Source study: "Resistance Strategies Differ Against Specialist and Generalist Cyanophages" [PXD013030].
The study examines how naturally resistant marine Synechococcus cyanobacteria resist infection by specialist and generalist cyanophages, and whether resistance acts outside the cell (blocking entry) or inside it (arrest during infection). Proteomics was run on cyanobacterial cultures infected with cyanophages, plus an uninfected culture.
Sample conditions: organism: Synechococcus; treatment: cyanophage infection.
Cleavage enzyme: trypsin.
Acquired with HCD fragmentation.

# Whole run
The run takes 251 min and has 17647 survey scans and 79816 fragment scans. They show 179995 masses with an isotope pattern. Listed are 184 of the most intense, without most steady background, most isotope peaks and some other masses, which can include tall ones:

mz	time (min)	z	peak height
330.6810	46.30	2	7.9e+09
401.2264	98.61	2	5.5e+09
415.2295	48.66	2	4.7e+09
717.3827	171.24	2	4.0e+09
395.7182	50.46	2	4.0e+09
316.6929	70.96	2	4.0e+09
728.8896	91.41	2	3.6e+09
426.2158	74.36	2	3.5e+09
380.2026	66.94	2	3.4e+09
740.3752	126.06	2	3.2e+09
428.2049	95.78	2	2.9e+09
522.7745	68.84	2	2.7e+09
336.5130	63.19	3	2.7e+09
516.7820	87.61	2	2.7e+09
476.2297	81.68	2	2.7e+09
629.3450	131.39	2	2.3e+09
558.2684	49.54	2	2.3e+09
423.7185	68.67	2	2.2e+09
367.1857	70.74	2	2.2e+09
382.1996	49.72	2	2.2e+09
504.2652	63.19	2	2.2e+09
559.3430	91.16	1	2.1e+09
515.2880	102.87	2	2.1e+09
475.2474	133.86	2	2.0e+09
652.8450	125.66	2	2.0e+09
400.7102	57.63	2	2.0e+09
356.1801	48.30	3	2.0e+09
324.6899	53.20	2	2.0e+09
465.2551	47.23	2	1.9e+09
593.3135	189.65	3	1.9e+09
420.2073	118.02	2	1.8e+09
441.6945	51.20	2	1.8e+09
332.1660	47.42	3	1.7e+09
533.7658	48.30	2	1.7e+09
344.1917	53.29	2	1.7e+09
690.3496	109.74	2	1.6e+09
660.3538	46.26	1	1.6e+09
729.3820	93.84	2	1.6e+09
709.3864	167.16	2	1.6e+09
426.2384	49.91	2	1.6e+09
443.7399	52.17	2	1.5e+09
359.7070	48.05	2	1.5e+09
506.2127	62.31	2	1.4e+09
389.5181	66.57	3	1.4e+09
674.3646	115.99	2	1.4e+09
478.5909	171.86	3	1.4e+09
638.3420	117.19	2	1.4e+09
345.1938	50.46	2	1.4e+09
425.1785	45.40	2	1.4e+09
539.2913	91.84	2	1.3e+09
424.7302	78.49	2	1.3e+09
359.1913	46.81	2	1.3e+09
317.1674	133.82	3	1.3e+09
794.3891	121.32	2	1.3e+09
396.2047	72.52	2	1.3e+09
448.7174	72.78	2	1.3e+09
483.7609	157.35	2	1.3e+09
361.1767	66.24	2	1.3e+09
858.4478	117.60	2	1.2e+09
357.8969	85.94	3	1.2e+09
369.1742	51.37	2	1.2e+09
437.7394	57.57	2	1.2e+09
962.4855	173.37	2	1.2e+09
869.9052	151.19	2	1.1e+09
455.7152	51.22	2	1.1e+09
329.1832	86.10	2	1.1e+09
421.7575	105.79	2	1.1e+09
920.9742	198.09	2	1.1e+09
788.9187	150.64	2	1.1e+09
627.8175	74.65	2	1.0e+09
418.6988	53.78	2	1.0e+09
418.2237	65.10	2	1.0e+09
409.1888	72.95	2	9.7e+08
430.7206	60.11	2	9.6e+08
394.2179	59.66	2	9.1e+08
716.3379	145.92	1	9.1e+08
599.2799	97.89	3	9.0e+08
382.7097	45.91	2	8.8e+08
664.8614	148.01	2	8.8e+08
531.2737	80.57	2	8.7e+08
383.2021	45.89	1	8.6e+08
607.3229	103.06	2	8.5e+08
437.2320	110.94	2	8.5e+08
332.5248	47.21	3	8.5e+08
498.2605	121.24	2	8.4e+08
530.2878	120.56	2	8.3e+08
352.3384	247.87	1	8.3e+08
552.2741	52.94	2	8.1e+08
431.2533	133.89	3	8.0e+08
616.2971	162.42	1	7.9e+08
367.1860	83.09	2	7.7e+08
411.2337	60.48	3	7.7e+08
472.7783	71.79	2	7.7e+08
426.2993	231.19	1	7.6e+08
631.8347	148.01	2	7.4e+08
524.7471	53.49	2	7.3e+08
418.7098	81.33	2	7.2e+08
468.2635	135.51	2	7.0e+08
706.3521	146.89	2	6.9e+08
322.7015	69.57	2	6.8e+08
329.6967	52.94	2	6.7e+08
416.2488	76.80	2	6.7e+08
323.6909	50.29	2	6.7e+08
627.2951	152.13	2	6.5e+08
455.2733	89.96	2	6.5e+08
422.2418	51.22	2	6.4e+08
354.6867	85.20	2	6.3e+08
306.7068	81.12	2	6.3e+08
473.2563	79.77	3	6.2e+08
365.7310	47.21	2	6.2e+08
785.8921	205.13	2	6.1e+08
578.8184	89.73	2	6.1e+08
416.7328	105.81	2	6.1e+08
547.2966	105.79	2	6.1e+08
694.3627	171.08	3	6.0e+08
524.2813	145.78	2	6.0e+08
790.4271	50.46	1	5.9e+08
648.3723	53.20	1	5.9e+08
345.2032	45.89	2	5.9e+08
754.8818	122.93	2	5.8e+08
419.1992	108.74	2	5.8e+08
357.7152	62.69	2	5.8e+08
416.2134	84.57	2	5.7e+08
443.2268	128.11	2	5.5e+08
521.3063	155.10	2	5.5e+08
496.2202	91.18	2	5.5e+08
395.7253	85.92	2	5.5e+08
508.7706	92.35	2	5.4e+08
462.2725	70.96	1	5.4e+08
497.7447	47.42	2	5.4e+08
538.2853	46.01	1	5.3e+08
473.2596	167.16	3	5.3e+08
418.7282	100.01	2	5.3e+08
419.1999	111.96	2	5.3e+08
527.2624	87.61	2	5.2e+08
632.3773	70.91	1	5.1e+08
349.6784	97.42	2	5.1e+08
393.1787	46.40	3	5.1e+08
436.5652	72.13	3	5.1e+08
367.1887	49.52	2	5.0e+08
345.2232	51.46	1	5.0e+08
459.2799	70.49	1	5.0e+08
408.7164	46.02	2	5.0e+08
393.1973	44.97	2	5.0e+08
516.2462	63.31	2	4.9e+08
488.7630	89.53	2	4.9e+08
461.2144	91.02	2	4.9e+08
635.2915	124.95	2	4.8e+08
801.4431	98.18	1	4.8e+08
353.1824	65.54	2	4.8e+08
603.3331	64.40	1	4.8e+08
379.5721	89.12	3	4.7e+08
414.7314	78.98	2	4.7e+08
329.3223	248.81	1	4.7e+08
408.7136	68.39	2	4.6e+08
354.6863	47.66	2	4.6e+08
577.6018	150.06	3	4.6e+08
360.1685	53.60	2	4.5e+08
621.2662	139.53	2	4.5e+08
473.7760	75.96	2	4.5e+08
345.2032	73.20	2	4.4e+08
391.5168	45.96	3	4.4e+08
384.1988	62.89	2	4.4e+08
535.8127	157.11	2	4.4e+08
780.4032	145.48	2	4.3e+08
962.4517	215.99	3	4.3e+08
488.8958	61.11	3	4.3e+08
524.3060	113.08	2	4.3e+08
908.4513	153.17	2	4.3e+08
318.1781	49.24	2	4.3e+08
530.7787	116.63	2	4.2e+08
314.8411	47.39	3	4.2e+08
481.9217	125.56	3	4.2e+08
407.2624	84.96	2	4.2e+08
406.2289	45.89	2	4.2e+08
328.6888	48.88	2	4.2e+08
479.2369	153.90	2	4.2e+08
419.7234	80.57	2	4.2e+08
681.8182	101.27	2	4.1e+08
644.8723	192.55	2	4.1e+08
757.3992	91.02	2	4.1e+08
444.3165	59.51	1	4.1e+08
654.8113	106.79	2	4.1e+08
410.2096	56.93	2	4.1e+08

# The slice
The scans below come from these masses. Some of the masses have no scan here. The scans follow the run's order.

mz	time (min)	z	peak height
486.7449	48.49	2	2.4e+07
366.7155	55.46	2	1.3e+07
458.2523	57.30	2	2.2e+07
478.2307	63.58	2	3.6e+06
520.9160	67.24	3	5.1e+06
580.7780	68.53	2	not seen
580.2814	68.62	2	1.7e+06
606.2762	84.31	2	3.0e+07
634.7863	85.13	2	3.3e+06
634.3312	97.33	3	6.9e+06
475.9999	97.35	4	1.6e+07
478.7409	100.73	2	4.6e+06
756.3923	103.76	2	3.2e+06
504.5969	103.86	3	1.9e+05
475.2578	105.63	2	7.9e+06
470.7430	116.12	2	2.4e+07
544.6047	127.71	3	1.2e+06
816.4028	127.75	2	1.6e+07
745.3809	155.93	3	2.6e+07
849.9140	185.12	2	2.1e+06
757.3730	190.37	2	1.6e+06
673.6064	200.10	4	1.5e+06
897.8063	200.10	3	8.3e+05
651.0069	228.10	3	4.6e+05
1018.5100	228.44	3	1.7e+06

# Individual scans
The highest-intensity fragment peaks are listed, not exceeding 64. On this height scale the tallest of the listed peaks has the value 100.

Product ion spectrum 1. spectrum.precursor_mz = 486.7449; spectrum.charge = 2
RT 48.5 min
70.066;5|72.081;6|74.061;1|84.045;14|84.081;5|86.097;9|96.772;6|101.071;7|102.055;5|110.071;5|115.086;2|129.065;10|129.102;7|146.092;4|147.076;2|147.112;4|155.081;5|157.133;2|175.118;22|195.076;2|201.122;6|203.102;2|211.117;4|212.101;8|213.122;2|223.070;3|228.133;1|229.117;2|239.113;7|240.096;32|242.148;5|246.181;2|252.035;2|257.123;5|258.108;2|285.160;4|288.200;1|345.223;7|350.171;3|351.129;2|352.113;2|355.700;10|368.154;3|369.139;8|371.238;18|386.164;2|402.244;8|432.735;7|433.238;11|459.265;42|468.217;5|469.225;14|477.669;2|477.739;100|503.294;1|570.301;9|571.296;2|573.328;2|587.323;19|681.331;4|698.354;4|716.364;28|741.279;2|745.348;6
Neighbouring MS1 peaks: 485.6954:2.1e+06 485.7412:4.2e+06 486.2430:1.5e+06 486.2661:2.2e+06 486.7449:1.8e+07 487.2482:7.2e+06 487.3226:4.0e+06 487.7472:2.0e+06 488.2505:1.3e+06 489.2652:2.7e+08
Proposed peptide: QQEQGGGIR, 99%
Assignments: 84.045: imm(E-H2O); 86.097: imm(L/I); 101.071: a1; 102.055: imm(E); 175.118: y1; 228.133: internal GGI; 239.113: b2-H2O; 240.096: b2-NH3; 257.123: b2; 258.108: internal QE; 288.200: y2; 345.223: y3; 350.171: y7-NH3 2+; 368.154: b3-H2O; 369.139: b3-NH3; 386.164: b3; 402.244: y4; 459.265: y5; 477.739: precursor-H2O 2+; 570.301: y6-NH3; 587.323: y6; 698.354: y7-H2O; 716.364: y7

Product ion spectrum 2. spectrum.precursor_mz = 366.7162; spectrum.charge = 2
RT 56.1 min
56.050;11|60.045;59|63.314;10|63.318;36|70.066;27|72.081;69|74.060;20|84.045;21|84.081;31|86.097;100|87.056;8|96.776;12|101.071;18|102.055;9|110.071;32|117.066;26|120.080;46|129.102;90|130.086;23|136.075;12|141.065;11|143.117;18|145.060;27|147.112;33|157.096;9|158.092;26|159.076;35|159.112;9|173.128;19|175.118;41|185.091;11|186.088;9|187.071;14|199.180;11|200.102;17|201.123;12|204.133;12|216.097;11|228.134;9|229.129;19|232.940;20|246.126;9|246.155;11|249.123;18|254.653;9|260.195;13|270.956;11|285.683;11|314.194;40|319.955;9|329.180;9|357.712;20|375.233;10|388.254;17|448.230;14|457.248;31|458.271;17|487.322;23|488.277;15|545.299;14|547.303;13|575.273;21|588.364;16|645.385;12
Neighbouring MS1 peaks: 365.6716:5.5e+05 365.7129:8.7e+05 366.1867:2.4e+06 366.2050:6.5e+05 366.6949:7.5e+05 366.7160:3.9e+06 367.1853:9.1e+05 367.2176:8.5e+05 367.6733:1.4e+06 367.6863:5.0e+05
Proposed peptide: SGTVQIK, 99%
Assignments: 60.045: a1; 72.081: imm(V); 74.060: imm(T); 84.045: imm(Q-NH3); 84.081: imm(K-NH3); 86.097: imm(L/I); 101.071: imm(Q); 117.066: a2; 129.102: y1-H2O; 130.086: y1-NH3; 145.060: b2; 147.112: y1; 260.195: y2; 285.683: y5-H2O 2+; 314.194: y6-H2O 2+; 329.180: internal TVQ; 357.712: precursor-H2O 2+; 388.254: y3; 487.322: y4; 588.364: y5; 645.385: y6

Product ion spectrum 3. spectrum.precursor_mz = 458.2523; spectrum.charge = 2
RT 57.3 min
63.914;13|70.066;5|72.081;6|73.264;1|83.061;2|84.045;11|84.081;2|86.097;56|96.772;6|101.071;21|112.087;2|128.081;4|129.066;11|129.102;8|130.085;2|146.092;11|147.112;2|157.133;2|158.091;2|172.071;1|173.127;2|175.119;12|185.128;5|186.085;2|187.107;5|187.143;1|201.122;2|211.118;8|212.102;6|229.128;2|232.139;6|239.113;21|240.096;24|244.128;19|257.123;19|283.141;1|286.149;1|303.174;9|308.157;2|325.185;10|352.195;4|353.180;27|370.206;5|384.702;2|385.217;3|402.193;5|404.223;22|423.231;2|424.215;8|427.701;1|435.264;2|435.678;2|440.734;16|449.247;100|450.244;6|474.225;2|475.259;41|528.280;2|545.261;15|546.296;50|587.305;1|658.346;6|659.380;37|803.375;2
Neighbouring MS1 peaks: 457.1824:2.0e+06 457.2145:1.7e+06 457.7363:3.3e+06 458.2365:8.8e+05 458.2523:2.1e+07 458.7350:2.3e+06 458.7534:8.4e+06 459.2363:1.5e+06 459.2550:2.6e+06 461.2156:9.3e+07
Proposed peptide: QQLAATAGR, 99%
Assignments: 84.045: imm(Q-NH3); 86.097: imm(L/I); 101.071: a1; 112.087: imm(R-NH3); 129.066: internal AG; 157.133: internal LA-CO; 158.091: y1-NH3; 175.119: y1; 185.128: internal LA; 229.128: a2; 232.139: y2; 239.113: b2-H2O; 240.096: b2-NH3; 244.128: internal AAT; 257.123: b2; 286.149: y3-NH3; 303.174: y3; 352.195: b3-H2O; 353.180: b3-NH3; 370.206: b3; 385.217: y8-H2O 2+; 404.223: y4; 423.231: b4-H2O; 424.215: b4-NH3; 449.247: precursor-H2O 2+; 475.259: y5; 528.280: y6-H2O; 546.296: y6; 659.380: y7

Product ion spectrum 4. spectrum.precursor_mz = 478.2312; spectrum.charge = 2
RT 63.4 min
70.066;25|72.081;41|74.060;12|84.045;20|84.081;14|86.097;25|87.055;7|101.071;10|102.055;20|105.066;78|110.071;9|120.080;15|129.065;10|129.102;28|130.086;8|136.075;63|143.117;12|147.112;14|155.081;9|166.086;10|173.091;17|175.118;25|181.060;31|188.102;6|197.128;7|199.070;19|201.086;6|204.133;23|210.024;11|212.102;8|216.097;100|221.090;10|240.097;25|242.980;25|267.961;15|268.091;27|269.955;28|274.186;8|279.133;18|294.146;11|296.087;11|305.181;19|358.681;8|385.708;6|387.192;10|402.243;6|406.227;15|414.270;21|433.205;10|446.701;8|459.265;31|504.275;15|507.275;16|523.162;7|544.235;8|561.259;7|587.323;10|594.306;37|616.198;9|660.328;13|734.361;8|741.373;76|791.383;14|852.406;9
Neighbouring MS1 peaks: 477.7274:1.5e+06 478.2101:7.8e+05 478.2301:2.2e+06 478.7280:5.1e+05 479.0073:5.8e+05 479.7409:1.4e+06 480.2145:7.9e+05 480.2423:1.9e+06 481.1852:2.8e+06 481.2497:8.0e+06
Relative to scan 1, the neutral mass is about 17.03 Da lighter. The peaks in common include scan 1's y1, y4, y5 and y6. Shifted by that mass: that scan's b2 to 240.097.
Proposed peptide: (pyro)-QQEQGGGIR, 90%
Assignments: 84.045: a1; 86.097: imm(L/I); 101.071: imm(Q); 102.055: imm(E); 175.118: y1; 212.102: a2; 240.097: b2; 402.243: y4; 459.265: y5; 587.323: y6

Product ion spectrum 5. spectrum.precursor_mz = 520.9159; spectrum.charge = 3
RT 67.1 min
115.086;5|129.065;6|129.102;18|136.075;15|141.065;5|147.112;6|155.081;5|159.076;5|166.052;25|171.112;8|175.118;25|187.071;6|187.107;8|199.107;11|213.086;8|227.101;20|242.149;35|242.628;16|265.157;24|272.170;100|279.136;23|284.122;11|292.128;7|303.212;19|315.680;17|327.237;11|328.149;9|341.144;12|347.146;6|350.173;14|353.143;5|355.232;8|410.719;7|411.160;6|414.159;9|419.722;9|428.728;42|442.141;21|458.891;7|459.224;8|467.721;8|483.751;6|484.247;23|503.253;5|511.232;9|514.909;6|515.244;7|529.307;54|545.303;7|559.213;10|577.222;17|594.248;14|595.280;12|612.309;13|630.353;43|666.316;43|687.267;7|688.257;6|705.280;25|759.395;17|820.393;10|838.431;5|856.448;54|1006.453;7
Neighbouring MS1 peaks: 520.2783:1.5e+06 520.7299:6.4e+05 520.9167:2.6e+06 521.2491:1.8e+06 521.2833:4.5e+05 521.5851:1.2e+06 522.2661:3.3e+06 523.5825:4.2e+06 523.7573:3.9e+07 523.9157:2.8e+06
Proposed peptide: GET(-h2o)GSYQPETPEKR, 45%; else GETGS(-h2o)YQPETPEKR, 30%; else GE(-h2o)TGSYQPETPEKR, 5%
Positional isomers that this scan does not fully resolve.
Assignments (first sequence): 136.075: imm(Y); 141.065: internal T(-h2o)G; 159.076: a2; 171.112: internal TP-CO; 175.118: y1; 187.071: b2; 199.107: internal TP; 213.086: internal ET(-h2o); 227.101: internal PE; 265.157: y4 2+; 292.128: internal YQ; 303.212: y2; 315.680: y5 2+; 328.149: internal PET; 414.159: b5; 419.722: y7-H2O 2+; 428.728: y7 2+; 458.891: y12 3+; 459.224: y12 3+ isotope; 483.751: y8-H2O 2+; 484.247: y8-NH3 2+; 514.909: precursor-H2O 3+; 515.244: precursor-H2O 3+ isotope; 529.307: y4; 559.213: b6-H2O; 577.222: b6; 630.353: y5; 687.267: b7-H2O; 688.257: b7-NH3; 705.280: b7; 759.395: y6; 838.431: y7-H2O; 856.448: y7

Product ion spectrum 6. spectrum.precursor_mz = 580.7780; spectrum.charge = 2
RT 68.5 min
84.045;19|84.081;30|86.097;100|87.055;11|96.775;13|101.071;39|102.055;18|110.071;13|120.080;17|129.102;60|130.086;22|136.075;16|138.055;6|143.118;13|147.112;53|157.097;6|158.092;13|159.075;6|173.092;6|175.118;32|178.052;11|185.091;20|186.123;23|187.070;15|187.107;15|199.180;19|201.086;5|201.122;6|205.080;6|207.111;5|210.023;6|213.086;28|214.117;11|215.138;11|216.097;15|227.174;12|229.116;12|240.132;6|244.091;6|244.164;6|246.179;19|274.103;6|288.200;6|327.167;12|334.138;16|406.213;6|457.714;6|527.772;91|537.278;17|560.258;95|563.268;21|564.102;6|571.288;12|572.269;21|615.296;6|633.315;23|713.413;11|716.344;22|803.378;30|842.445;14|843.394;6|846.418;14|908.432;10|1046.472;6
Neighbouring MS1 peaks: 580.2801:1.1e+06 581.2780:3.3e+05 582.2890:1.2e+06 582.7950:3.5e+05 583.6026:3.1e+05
Proposed peptide: IDQSGVPC(cam)QR isolated at M+1, 99%
Assignments: 84.045: imm(Q-NH3); 86.097: imm(L/I); 101.071: imm(Q); 158.092: y1-NH3; 175.118: y1; 201.122: a2; 229.116: b2; 457.714: y8-NH3 2+; 560.258: y4; 716.344: y6; 803.378: y7; 1046.472: y9

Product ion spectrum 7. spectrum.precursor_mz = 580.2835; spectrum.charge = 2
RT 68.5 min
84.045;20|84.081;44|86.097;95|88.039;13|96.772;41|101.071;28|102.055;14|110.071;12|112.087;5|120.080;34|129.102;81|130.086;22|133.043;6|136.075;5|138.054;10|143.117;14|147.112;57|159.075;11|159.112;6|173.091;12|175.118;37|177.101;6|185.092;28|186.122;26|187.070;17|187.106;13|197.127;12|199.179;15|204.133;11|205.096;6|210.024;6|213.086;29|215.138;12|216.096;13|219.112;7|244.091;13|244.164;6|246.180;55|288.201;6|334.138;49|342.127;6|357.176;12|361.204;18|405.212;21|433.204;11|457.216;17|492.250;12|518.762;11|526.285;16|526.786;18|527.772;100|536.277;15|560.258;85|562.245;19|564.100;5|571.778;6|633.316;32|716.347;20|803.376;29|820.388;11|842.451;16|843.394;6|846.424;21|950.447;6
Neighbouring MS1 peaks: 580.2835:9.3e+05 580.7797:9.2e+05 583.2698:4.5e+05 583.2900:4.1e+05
Proposed peptide: IDQSGVPC(cam)QR, 40%
Assignments: 84.045: imm(Q-NH3); 86.097: imm(L/I); 88.039: imm(D); 101.071: imm(Q); 112.087: imm(R-NH3); 133.043: imm(C(cam)); 175.118: y1; 357.176: b3; 457.216: y8-H2O 2+; 560.258: y4; 716.347: y6; 803.376: y7

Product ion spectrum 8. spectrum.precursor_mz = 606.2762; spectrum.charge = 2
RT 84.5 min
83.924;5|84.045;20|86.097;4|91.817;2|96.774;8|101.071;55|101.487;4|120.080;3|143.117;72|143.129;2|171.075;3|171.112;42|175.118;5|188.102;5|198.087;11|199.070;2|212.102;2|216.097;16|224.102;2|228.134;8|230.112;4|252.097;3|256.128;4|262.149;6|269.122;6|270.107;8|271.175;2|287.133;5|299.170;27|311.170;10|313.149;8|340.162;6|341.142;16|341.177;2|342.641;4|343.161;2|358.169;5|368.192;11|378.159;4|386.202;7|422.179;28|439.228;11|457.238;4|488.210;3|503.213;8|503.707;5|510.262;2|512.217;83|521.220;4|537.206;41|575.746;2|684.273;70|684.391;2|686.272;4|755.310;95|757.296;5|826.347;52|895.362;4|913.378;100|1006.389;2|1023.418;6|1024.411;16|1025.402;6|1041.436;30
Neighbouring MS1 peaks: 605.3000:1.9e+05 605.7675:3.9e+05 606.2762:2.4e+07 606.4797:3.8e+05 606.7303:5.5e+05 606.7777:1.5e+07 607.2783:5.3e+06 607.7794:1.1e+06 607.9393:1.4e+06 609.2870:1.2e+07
Proposed peptide: AVQSAAFDC(cam)SR, 99%
Assignments: 84.045: imm(Q-NH3); 101.071: imm(Q); 120.080: imm(F); 143.117: a2; 171.112: b2; 175.118: y1; 188.102: internal QS-CO; 198.087: internal QS-H2O; 212.102: internal SAA-H2O; 216.097: internal QS; 228.134: internal VQ; 230.112: internal SAA; 262.149: y2; 269.122: internal QSA-H2O; 271.175: a3; 287.133: internal QSA; 299.170: b3; 342.641: y5 2+; 358.169: internal QSAA; 368.192: b4-H2O; 378.159: y6 2+; 386.202: b4; 422.179: y3; 439.228: b5-H2O; 457.238: b5; 510.262: b6-H2O; 512.217: y9-H2O 2+; 521.220: y9 2+; 537.206: y4; 684.273: y5; 755.310: y6; 826.347: y7; 895.362: y8-H2O; 913.378: y8; 1023.418: y9-H2O; 1024.411: y9-NH3; 1041.436: y9

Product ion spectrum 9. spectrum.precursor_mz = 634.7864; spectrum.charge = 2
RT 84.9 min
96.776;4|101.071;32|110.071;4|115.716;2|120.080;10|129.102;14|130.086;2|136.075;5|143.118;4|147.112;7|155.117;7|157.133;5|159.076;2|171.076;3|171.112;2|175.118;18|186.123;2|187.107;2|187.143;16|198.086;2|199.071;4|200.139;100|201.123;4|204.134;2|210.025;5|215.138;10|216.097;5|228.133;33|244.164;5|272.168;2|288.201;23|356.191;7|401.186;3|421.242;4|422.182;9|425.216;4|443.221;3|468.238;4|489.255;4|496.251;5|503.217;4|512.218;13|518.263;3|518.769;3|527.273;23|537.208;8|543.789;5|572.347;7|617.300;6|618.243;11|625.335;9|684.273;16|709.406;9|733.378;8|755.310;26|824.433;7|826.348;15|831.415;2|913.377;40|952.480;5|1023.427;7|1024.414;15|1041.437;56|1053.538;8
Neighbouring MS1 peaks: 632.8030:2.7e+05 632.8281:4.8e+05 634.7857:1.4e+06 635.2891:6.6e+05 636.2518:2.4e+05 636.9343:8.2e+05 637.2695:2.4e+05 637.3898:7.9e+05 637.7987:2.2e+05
Relative to scan 8, this peptide measures about 57.02 Da heavier. The peaks in common include that scan's y1, y3, y4, y5, y6, y7, y8 and y9. Moved by the same mass: that scan's b2 to 228.133, b3 to 356.191, b4 to 443.221.
Proposed peptide: (cam)-AVQSAAFDC(cam)SR, 65%
Assignments: 101.071: a1; 120.080: imm(F); 159.076: internal SA; 175.118: y1; 198.086: internal QS-H2O; 200.139: a2; 216.097: internal QS; 228.133: b2; 356.191: b3; 422.182: y3; 425.216: b4-H2O; 443.221: b4; 496.251: b5-H2O; 512.218: y9-H2O 2+; 537.208: y4; 684.273: y5; 755.310: y6; 826.348: y7; 913.377: y8; 1023.427: y9-H2O; 1024.414: y9-NH3; 1041.437: y9

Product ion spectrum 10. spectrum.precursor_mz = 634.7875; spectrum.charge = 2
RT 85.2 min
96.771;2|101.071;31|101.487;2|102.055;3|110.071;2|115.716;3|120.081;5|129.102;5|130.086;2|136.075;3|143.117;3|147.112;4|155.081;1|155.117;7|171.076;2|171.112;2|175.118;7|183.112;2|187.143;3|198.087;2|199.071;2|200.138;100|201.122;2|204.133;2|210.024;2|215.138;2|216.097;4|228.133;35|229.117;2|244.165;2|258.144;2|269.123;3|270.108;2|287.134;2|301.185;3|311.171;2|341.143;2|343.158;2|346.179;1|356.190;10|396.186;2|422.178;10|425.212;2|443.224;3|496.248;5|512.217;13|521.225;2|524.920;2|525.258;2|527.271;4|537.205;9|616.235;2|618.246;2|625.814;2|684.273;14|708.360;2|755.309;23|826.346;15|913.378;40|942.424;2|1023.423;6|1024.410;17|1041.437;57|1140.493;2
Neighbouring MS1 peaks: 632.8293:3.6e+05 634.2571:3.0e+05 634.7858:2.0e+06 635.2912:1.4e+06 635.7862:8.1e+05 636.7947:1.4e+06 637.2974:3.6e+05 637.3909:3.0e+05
Relative to scan 8, this peptide measures about 57.02 Da heavier. The peaks in common include that scan's y3, y4, y5, y6, y7, y8, y9 and y9 2+. Shifted by that mass: that scan's b2 to 228.133, b3 to 356.190, b4 to 443.224.
Proposed peptide: (cam)-AVQSAAFDC(cam)SR, 75%
Assignments: 101.071: a1; 120.081: imm(F); 175.118: y1; 198.087: internal QS-H2O; 200.138: a2; 216.097: internal QS; 228.133: b2; 269.123: internal QSA-H2O; 287.134: internal QSA; 356.190: b3; 422.178: y3; 425.212: b4-H2O; 443.224: b4; 496.248: b5-H2O; 512.217: y9-H2O 2+; 521.225: y9 2+; 537.205: y4; 684.273: y5; 755.309: y6; 826.346: y7; 913.378: y8; 1023.423: y9-H2O; 1024.410: y9-NH3; 1041.437: y9; 1140.493: y10

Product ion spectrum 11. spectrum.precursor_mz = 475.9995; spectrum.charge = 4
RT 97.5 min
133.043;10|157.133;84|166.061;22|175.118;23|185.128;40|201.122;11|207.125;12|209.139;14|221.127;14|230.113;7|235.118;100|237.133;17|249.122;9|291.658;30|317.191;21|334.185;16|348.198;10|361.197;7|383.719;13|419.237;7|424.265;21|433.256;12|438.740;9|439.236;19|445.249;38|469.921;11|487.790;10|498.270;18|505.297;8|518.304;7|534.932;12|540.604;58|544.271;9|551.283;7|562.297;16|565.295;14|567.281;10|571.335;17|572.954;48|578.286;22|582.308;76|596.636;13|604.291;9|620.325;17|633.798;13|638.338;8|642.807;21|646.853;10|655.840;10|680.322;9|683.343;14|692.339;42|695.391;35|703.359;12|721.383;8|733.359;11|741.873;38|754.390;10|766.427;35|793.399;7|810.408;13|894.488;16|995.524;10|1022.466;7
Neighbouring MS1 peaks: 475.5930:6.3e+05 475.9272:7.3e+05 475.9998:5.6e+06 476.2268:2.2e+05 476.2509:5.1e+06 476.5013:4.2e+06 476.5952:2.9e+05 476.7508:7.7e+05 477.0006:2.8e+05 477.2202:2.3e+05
Proposed peptide: LAPHVVEC(cam)TQAIHQAAR, 99%
Assignments: 133.043: imm(C(cam)); 157.133: a2; 175.118: y1; 185.128: b2; 207.125: internal PH-CO; 209.139: internal HV-CO; 230.113: internal TQ; 235.118: internal PH; 237.133: internal HV; 291.658: y5 2+; 317.191: y3; 334.185: internal PHV; 348.198: y6 2+; 383.719: y7 2+; 419.237: b4; 433.256: internal PHVV; 439.236: y8-NH3 2+; 445.249: y4; 498.270: y9 2+; 518.304: b5; 540.604: y14 3+; 562.297: internal PHVVE; 572.954: y15 3+; 578.286: y10 2+; 582.308: y5; 596.636: y16 3+; 633.798: y11-H2O 2+; 642.807: y11 2+; 692.339: y12 2+; 695.391: y6; 733.359: y13-NH3 2+; 741.873: y13 2+; 766.427: y7; 810.408: y14 2+; 894.488: y8; 995.524: y9

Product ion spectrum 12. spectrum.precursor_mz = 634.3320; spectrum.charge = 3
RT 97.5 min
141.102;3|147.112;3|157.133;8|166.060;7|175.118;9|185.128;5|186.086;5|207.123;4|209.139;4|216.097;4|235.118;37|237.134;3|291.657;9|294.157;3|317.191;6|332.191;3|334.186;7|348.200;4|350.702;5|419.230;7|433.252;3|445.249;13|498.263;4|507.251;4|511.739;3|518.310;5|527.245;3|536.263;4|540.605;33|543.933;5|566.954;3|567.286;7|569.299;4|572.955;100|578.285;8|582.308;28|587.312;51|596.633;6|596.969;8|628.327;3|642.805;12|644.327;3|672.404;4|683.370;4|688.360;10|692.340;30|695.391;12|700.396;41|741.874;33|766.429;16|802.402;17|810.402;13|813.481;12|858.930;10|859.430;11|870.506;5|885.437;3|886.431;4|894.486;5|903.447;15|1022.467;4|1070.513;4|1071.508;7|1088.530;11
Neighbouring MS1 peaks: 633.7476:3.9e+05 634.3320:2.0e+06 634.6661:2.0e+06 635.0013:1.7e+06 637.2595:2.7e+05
Same neutral mass as scan 11, at another charge and at about the same time. The peaks in common include that scan's y10 2+, y11 2+, y12 2+, y13 2+, y14 2+, y14 3+, y15 3+ and y16 3+.
Proposed peptide: LAPHVVEC(cam)TQAIHQAAR, 99%
Assignments: 157.133: a2; 175.118: y1; 185.128: b2; 291.657: y5 2+; 317.191: y3; 334.186: internal PHV; 348.200: y6 2+; 433.252: internal PHVV; 445.249: y4; 518.310: b5; 540.605: y14 3+; 572.955: y15 3+; 578.285: y10 2+; 582.308: y5; 596.633: y16 3+; 596.969: y16 3+ isotope; 628.327: precursor-H2O 3+; 642.805: y11 2+; 692.340: y12 2+; 695.391: y6; 741.874: y13 2+; 766.429: y7; 810.402: y14 2+; 858.930: y15 2+; 859.430: y15 2+ isotope; 885.437: y16-H2O 2+; 894.486: y8

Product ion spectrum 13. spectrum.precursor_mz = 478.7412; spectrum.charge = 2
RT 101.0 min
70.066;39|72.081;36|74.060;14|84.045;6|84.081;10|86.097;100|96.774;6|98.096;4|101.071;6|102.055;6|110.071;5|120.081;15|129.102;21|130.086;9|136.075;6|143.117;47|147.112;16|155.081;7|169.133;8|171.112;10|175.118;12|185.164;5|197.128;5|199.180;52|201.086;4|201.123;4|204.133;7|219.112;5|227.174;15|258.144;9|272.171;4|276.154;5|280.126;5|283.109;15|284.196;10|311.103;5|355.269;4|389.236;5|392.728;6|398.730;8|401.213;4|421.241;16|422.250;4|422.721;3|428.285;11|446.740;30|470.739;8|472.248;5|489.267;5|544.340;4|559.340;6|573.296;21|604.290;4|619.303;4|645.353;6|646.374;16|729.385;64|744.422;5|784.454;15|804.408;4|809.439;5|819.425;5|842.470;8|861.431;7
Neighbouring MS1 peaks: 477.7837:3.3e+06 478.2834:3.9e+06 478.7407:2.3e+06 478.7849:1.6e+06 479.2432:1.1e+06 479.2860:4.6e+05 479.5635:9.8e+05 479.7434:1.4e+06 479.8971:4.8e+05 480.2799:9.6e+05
Proposed peptide: M(ox)YSGILEK, 99%
Assignments: 84.045: imm(E-H2O); 84.081: imm(K-NH3); 86.097: imm(L/I); 102.055: imm(E); 129.102: y1-H2O; 130.086: y1-NH3; 136.075: imm(Y); 147.112: y1; 258.144: y2-H2O; 276.154: y2; 283.109: a2; 284.196: internal GIL; 311.103: b2; 389.236: y3; 446.740: precursor-CH4SO 2+; 559.340: y5; 646.374: y6; 809.439: y7

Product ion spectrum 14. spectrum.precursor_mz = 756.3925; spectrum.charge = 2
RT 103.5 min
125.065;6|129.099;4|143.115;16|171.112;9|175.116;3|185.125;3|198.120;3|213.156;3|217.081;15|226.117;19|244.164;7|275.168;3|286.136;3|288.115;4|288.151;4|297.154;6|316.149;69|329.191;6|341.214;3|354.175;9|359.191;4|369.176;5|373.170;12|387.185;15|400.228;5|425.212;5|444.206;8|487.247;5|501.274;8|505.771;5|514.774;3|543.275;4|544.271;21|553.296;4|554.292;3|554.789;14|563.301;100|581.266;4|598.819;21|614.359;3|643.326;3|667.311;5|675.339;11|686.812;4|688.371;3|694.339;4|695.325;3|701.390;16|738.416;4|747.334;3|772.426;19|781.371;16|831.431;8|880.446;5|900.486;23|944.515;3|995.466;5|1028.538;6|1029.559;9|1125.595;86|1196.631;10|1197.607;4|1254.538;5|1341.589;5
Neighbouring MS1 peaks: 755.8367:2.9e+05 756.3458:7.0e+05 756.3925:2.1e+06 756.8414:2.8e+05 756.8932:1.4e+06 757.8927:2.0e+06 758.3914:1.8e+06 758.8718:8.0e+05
Proposed peptide: TDVAPQQASLTAGPR, 99%
Assignments: 171.112: internal VA; 175.116: y1; 217.081: b2; 226.117: internal PQ; 286.136: internal DVA; 288.151: a3; 297.154: internal APQ; 316.149: b3; 329.191: y3; 354.175: internal PQQ; 359.191: a4; 369.176: b4-H2O; 387.185: b4; 400.228: y4; 425.212: internal APQQ; 501.274: y5; 505.771: y10-H2O 2+; 514.774: y10 2+; 554.292: y11-H2O 2+; 554.789: y11-NH3 2+; 563.301: y11 2+; 598.819: y12 2+; 614.359: y6; 701.390: y7; 772.426: y8; 900.486: y9; 1028.538: y10; 1125.595: y11; 1196.631: y12

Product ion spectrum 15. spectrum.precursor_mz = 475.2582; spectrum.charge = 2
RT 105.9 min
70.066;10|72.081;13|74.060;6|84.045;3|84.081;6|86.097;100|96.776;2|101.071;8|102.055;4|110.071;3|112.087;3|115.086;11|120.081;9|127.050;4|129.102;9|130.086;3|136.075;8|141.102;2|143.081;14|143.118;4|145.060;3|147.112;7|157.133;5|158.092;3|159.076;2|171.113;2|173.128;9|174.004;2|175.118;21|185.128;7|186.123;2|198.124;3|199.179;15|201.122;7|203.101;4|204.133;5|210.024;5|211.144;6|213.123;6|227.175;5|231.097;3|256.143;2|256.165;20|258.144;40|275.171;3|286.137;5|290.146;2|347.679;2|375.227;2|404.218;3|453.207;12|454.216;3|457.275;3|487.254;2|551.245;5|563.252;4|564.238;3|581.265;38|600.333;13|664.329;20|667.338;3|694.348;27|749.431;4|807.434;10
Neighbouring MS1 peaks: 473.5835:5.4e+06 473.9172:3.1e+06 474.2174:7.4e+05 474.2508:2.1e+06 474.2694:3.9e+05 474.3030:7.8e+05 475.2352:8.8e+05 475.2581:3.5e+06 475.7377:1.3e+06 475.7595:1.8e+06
Proposed peptide: AALIQYDR, 99%
Assignments: 84.045: imm(Q-NH3); 86.097: imm(L/I); 101.071: imm(Q); 112.087: imm(R-NH3); 115.086: a2; 136.075: imm(Y); 143.081: b2; 157.133: internal AL-CO; 158.092: y1-NH3; 175.118: y1; 185.128: internal AL; 199.179: internal LI-CO; 227.175: internal LI; 256.165: b3; 290.146: y2; 347.679: y5 2+; 404.218: y6 2+; 453.207: y3; 563.252: y4-H2O; 564.238: y4-NH3; 581.265: y4; 694.348: y5; 807.434: y6

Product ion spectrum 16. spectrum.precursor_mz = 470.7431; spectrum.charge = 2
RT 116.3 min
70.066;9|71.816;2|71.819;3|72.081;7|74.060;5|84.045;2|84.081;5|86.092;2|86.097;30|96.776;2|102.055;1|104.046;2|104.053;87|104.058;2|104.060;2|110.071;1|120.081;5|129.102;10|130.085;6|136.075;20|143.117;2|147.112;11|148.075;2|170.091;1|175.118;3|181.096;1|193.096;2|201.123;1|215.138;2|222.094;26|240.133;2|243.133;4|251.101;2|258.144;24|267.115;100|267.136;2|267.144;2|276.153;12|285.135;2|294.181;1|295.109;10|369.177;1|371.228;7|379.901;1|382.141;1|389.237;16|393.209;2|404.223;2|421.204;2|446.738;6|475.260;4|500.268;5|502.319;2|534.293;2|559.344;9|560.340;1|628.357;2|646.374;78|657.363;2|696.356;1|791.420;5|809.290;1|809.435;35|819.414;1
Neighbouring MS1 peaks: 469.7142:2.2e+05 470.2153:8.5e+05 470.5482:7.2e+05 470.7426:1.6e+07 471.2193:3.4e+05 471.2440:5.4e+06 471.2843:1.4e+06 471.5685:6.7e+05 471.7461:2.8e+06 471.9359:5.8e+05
Against scan 13, this peptide measures about 16.00 Da lighter. Shared peaks include that scan's y1, y2, y3, y5, y6 and y7. Moved by the same mass: scan 13's b2 to 295.109.
Proposed peptide: MYSGILEK, 99%
Assignments: 84.045: imm(E-H2O); 84.081: imm(K-NH3); 86.097: imm(L/I); 102.055: imm(E); 104.053: imm(M); 129.102: y1-H2O; 130.085: y1-NH3; 136.075: imm(Y); 147.112: y1; 215.138: internal LE-CO; 243.133: internal LE; 251.101: internal YS; 258.144: y2-H2O; 267.115: a2; 276.153: y2; 295.109: b2; 371.228: y3-H2O; 382.141: b3; 389.237: y3; 421.204: internal YSGI; 502.319: y4; 559.344: y5; 628.357: y6-H2O; 646.374: y6; 791.420: y7-H2O; 809.435: y7

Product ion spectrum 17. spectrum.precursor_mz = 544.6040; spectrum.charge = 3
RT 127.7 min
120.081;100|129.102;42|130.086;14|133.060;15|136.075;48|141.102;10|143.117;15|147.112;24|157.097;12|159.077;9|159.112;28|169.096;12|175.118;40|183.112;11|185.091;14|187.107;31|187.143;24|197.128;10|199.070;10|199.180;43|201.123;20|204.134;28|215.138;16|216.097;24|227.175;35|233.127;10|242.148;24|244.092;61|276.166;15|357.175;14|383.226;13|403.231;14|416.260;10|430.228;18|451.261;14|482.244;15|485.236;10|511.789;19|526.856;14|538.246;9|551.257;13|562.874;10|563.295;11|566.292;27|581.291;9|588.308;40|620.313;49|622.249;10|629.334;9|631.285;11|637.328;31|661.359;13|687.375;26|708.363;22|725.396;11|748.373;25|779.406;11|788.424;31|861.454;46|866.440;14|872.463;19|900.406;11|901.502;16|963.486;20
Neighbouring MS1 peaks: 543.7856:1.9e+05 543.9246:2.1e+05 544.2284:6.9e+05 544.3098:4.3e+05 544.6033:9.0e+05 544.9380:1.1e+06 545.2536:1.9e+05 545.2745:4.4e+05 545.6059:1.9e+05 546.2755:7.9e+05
Proposed peptide: DQIQPSPSAAAYVER, 99%
Assignments: 136.075: imm(Y); 175.118: y1; 216.097: a2; 244.092: b2; 357.175: b3; 403.231: y3; 482.244: y9 2+; 485.236: b4; 566.292: y4; 637.328: y5; 708.363: y6; 779.406: y7; 866.440: y8; 963.486: y9

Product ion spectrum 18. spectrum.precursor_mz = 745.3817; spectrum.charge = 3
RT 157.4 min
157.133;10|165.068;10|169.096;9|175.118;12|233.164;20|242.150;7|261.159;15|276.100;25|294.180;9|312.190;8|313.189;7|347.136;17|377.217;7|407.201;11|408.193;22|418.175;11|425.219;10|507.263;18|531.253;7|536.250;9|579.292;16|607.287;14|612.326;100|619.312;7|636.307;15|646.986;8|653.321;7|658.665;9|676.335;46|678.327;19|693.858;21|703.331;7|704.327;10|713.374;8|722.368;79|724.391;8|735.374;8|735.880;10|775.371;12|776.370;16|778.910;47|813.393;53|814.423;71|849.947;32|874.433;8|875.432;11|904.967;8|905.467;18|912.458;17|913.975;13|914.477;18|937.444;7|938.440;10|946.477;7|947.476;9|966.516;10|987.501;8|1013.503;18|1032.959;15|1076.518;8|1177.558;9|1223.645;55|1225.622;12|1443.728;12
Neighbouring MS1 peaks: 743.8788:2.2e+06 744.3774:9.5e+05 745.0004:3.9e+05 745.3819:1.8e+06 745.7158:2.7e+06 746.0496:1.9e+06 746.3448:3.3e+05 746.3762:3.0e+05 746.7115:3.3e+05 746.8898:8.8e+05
Proposed peptide: FLM(ox)QAAIGYPLTVHGTGGQTR, 99%
Assignments: 175.118: y1; 233.164: a2; 242.150: internal AIG; 261.159: b2; 276.100: internal M(ox)Q; 347.136: internal M(ox)QA; 407.201: y8 2+; 408.193: b3; 418.175: internal M(ox)QAA; 507.263: y10 2+; 536.250: b4; 579.292: a5; 607.287: b5; 612.326: y12 2+; 619.312: y6; 658.665: y19 3+; 676.335: y7; 678.327: b6; 693.858: y13 2+; 722.368: y14 2+; 778.910: y15 2+; 813.393: y8; 814.423: y16 2+; 849.947: y17 2+; 904.967: y18-H2O 2+; 905.467: y18-NH3 2+; 912.458: y9; 913.975: y18 2+; 914.477: y18 2+ isotope; 987.501: y19 2+; 1013.503: y10; 1223.645: y12; 1443.728: y14
Likely co-fragmented peptide: TPLTEAVAAADSQGR, 2+, precursor 743.88. Ions: 312.190: b3; 704.327: y7; 775.371: y8; 874.433: y9

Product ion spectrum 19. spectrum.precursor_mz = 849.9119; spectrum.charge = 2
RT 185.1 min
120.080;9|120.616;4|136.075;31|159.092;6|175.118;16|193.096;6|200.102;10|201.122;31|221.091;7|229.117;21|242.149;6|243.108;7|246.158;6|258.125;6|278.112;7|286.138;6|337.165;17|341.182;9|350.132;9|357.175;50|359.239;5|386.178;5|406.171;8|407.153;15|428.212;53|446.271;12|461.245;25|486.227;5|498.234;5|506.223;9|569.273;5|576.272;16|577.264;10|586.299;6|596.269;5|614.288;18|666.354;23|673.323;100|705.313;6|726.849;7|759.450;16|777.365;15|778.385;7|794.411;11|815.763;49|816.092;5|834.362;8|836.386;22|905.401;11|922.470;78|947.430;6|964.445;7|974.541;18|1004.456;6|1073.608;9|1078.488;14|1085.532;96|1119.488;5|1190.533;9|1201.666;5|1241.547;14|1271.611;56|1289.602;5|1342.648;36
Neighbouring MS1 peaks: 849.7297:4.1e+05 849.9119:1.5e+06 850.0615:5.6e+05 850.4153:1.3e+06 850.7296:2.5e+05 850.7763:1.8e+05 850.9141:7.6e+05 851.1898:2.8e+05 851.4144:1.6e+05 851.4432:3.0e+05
Proposed peptide: DLQAWYAGQGYSLAR, 99%
Assignments: 136.075: imm(Y); 159.092: imm(W); 175.118: y1; 193.096: internal GY-CO; 200.102: internal QA; 201.122: a2; 221.091: internal GY; 229.117: b2; 242.149: internal LQ; 243.108: internal GQG; 258.125: internal AW; 357.175: b3; 359.239: y3; 386.178: internal QAW; 406.171: internal GQGY; 428.212: b4; 446.271: y4; 586.299: a5; 614.288: b5; 666.354: y6; 726.849: y13-H2O 2+; 794.411: y7; 922.470: y9; 1085.532: y10; 1271.611: y11; 1342.648: y12

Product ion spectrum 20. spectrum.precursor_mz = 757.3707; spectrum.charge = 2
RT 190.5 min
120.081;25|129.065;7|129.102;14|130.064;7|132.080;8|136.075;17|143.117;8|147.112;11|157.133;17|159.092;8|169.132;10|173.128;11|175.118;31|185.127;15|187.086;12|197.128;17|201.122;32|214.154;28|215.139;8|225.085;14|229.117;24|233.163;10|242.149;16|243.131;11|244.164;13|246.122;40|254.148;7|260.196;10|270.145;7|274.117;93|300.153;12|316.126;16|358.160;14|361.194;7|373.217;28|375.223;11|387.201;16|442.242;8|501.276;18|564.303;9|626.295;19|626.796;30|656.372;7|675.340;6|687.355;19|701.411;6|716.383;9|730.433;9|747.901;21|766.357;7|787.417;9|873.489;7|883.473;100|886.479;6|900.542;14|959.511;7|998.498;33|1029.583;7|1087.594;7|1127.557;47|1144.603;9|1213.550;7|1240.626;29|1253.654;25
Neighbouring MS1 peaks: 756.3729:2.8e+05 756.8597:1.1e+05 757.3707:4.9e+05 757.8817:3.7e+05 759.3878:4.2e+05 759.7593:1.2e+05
Proposed peptide: DLASDYM(ox)LQVWR isolated at M+1, 35%
Assignments: 136.075: imm(Y); 159.092: imm(W); 175.118: y1; 201.122: a2; 229.117: b2; 300.153: b3; 361.194: y2; 701.411: y5; 1213.550: y9

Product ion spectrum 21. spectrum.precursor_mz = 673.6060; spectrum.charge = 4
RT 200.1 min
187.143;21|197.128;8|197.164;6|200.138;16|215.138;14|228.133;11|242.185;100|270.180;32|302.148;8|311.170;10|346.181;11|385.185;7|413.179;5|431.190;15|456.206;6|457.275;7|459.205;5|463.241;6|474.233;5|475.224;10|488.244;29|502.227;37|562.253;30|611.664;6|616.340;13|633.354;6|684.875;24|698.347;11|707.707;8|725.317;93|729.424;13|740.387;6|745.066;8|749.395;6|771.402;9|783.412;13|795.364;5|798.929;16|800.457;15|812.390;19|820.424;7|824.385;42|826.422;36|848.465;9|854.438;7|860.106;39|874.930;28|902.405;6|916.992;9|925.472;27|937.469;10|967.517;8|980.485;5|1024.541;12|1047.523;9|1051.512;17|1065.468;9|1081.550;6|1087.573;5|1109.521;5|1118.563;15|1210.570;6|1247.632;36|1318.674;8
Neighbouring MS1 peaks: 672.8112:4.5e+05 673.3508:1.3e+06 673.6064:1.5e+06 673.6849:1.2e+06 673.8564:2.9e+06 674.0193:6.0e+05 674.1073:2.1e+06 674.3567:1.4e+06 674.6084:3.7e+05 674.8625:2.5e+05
Proposed peptide: ITEDLWTHVVEPATADLALKPSRE, 99%
Assignments: 187.143: a2; 197.128: b2-H2O; 215.138: b2; 456.206: internal PATAD; 457.275: y8 2+; 459.205: b4; 488.244: y4; 611.664: y17 3+; 616.340: y5; 684.875: y13 2+; 729.424: y6; 740.387: y14-H2O 2+; 745.066: y20 3+; 749.395: y14 2+; 783.412: y21 3+; 798.929: y15 2+; 800.457: y7; 826.422: y22 3+; 848.465: y16 2+; 860.106: y23 3+; 916.992: y17 2+; 937.469: b17-H2O 2+; 967.517: y18 2+

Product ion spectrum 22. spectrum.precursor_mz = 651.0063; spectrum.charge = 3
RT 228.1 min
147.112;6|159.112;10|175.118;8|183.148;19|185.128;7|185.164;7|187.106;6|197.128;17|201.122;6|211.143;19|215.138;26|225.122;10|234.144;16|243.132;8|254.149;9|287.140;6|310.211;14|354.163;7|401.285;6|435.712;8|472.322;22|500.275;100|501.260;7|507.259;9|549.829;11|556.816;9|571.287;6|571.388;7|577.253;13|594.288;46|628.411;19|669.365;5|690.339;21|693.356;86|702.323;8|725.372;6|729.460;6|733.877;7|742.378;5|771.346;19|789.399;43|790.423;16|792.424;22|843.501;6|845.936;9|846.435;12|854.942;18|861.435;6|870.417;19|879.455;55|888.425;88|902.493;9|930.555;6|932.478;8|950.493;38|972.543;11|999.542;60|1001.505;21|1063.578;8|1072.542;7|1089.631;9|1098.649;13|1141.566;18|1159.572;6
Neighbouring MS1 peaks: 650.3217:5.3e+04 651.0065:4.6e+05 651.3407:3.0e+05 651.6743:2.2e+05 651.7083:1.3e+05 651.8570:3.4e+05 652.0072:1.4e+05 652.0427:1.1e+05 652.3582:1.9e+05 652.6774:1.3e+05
Proposed peptide: KDTIDESVIASVVSC(cam)LSK, 99%
Assignments: 147.112: y1; 159.112: internal SV-CO; 185.128: internal IA; 187.106: internal SV; 197.128: internal TI-H2O; 201.122: internal LS; 215.138: internal TI; 234.144: y2; 435.712: b8-H2O 2+; 501.260: b9 2+; 507.259: y4; 571.287: b11-H2O 2+; 594.288: y5; 693.356: y6; 702.323: b6; 771.346: b7-H2O; 792.424: y7; 870.417: b8-H2O; 879.455: y8; 888.425: b8; 932.478: y9-H2O; 950.493: y9; 1001.505: b9; 1063.578: y10; 1072.542: b10; 1141.566: b11-H2O; 1159.572: b11
Likely co-fragmented peptide: EIELEDHIENTGVALIR, 3+, precursor 651.01. Ions: 175.118: y1; 243.132: b2; 401.285: y3; 472.322: y4; 571.388: y5; 628.411: y6; 729.460: y7; 843.501: y8; 972.543: y9

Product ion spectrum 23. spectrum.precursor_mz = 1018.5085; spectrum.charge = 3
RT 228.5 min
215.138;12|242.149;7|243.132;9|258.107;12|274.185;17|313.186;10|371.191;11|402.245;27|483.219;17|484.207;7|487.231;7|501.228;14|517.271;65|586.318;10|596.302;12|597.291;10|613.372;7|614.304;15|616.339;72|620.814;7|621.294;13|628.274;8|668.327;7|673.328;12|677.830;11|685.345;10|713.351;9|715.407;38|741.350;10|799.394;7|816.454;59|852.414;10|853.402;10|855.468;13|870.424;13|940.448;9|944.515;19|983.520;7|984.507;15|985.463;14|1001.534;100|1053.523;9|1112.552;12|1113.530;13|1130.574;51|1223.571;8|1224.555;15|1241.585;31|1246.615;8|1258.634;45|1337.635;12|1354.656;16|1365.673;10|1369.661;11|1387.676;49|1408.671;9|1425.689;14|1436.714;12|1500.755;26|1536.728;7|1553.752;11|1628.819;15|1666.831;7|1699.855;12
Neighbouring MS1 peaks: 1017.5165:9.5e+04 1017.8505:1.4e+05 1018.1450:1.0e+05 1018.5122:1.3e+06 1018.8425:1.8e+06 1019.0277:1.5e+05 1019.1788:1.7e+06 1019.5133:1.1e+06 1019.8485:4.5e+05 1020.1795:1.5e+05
Proposed peptide: EISNGIANADQQLAQLEQEGQTVVDQVR, 99%
Assignments: 215.138: a2; 242.149: internal QL; 243.132: b2; 258.107: internal EQ; 274.185: y2; 313.186: internal QLA; 371.191: internal QLE; 402.245: y3; 483.219: b5-H2O; 484.207: b5-NH3; 501.228: b5; 517.271: y4; 596.302: b6-H2O; 597.291: b6-NH3; 616.339: y5; 620.814: y11-H2O 2+; 668.327: b7-NH3; 685.345: b7; 715.407: y6; 799.394: b8; 816.454: y7; 852.414: b9-H2O; 853.402: b9-NH3; 870.424: b9; 944.515: y8; 983.520: y9-H2O; 984.507: y9-NH3; 985.463: b10; 1001.534: y9; 1130.574: y10; 1223.571: b12-H2O; 1224.555: b12-NH3; 1258.634: y11; 1337.635: b13-NH3; 1354.656: b13; 1369.661: y12-H2O; 1387.676: y12; 1408.671: b14-NH3; 1425.689: b14; 1500.755: y13; 1536.728: b15-NH3; 1553.752: b15; 1628.819: y14; 1666.831: b16; 1699.855: y15

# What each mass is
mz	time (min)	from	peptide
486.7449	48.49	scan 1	QQEQGGGIR
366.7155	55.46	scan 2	SGTVQIK
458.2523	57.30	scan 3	QQLAATAGR
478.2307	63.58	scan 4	(pyro)-QQEQGGGIR
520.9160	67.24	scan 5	GET(-h2o)GSYQPETPEKR (site uncertain)
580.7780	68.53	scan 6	IDQSGVPC(cam)QR isolated at M+1
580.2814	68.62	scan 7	IDQSGVPC(cam)QR (only a guess)
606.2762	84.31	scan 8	AVQSAAFDC(cam)SR
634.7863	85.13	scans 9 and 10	(cam)-AVQSAAFDC(cam)SR (uncertain)
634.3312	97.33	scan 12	LAPHVVEC(cam)TQAIHQAAR
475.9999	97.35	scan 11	LAPHVVEC(cam)TQAIHQAAR
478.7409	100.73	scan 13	M(ox)YSGILEK
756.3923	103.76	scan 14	TDVAPQQASLTAGPR
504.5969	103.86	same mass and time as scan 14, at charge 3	TDVAPQQASLTAGPR
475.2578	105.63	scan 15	AALIQYDR
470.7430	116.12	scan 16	MYSGILEK
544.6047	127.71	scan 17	DQIQPSPSAAAYVER
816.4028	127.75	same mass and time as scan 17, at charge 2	DQIQPSPSAAAYVER
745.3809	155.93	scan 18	FLM(ox)QAAIGYPLTVHGTGGQTR
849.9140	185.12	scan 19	DLQAWYAGQGYSLAR
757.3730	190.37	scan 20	DLASDYM(ox)LQVWR isolated at M+1 (only a guess)
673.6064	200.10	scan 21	ITEDLWTHVVEPATADLALKPSRE
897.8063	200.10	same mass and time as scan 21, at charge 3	ITEDLWTHVVEPATADLALKPSRE
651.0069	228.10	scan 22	KDTIDESVIASVVSC(cam)LSK
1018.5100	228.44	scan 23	EISNGIANADQQLAQLEQEGQTVVDQVR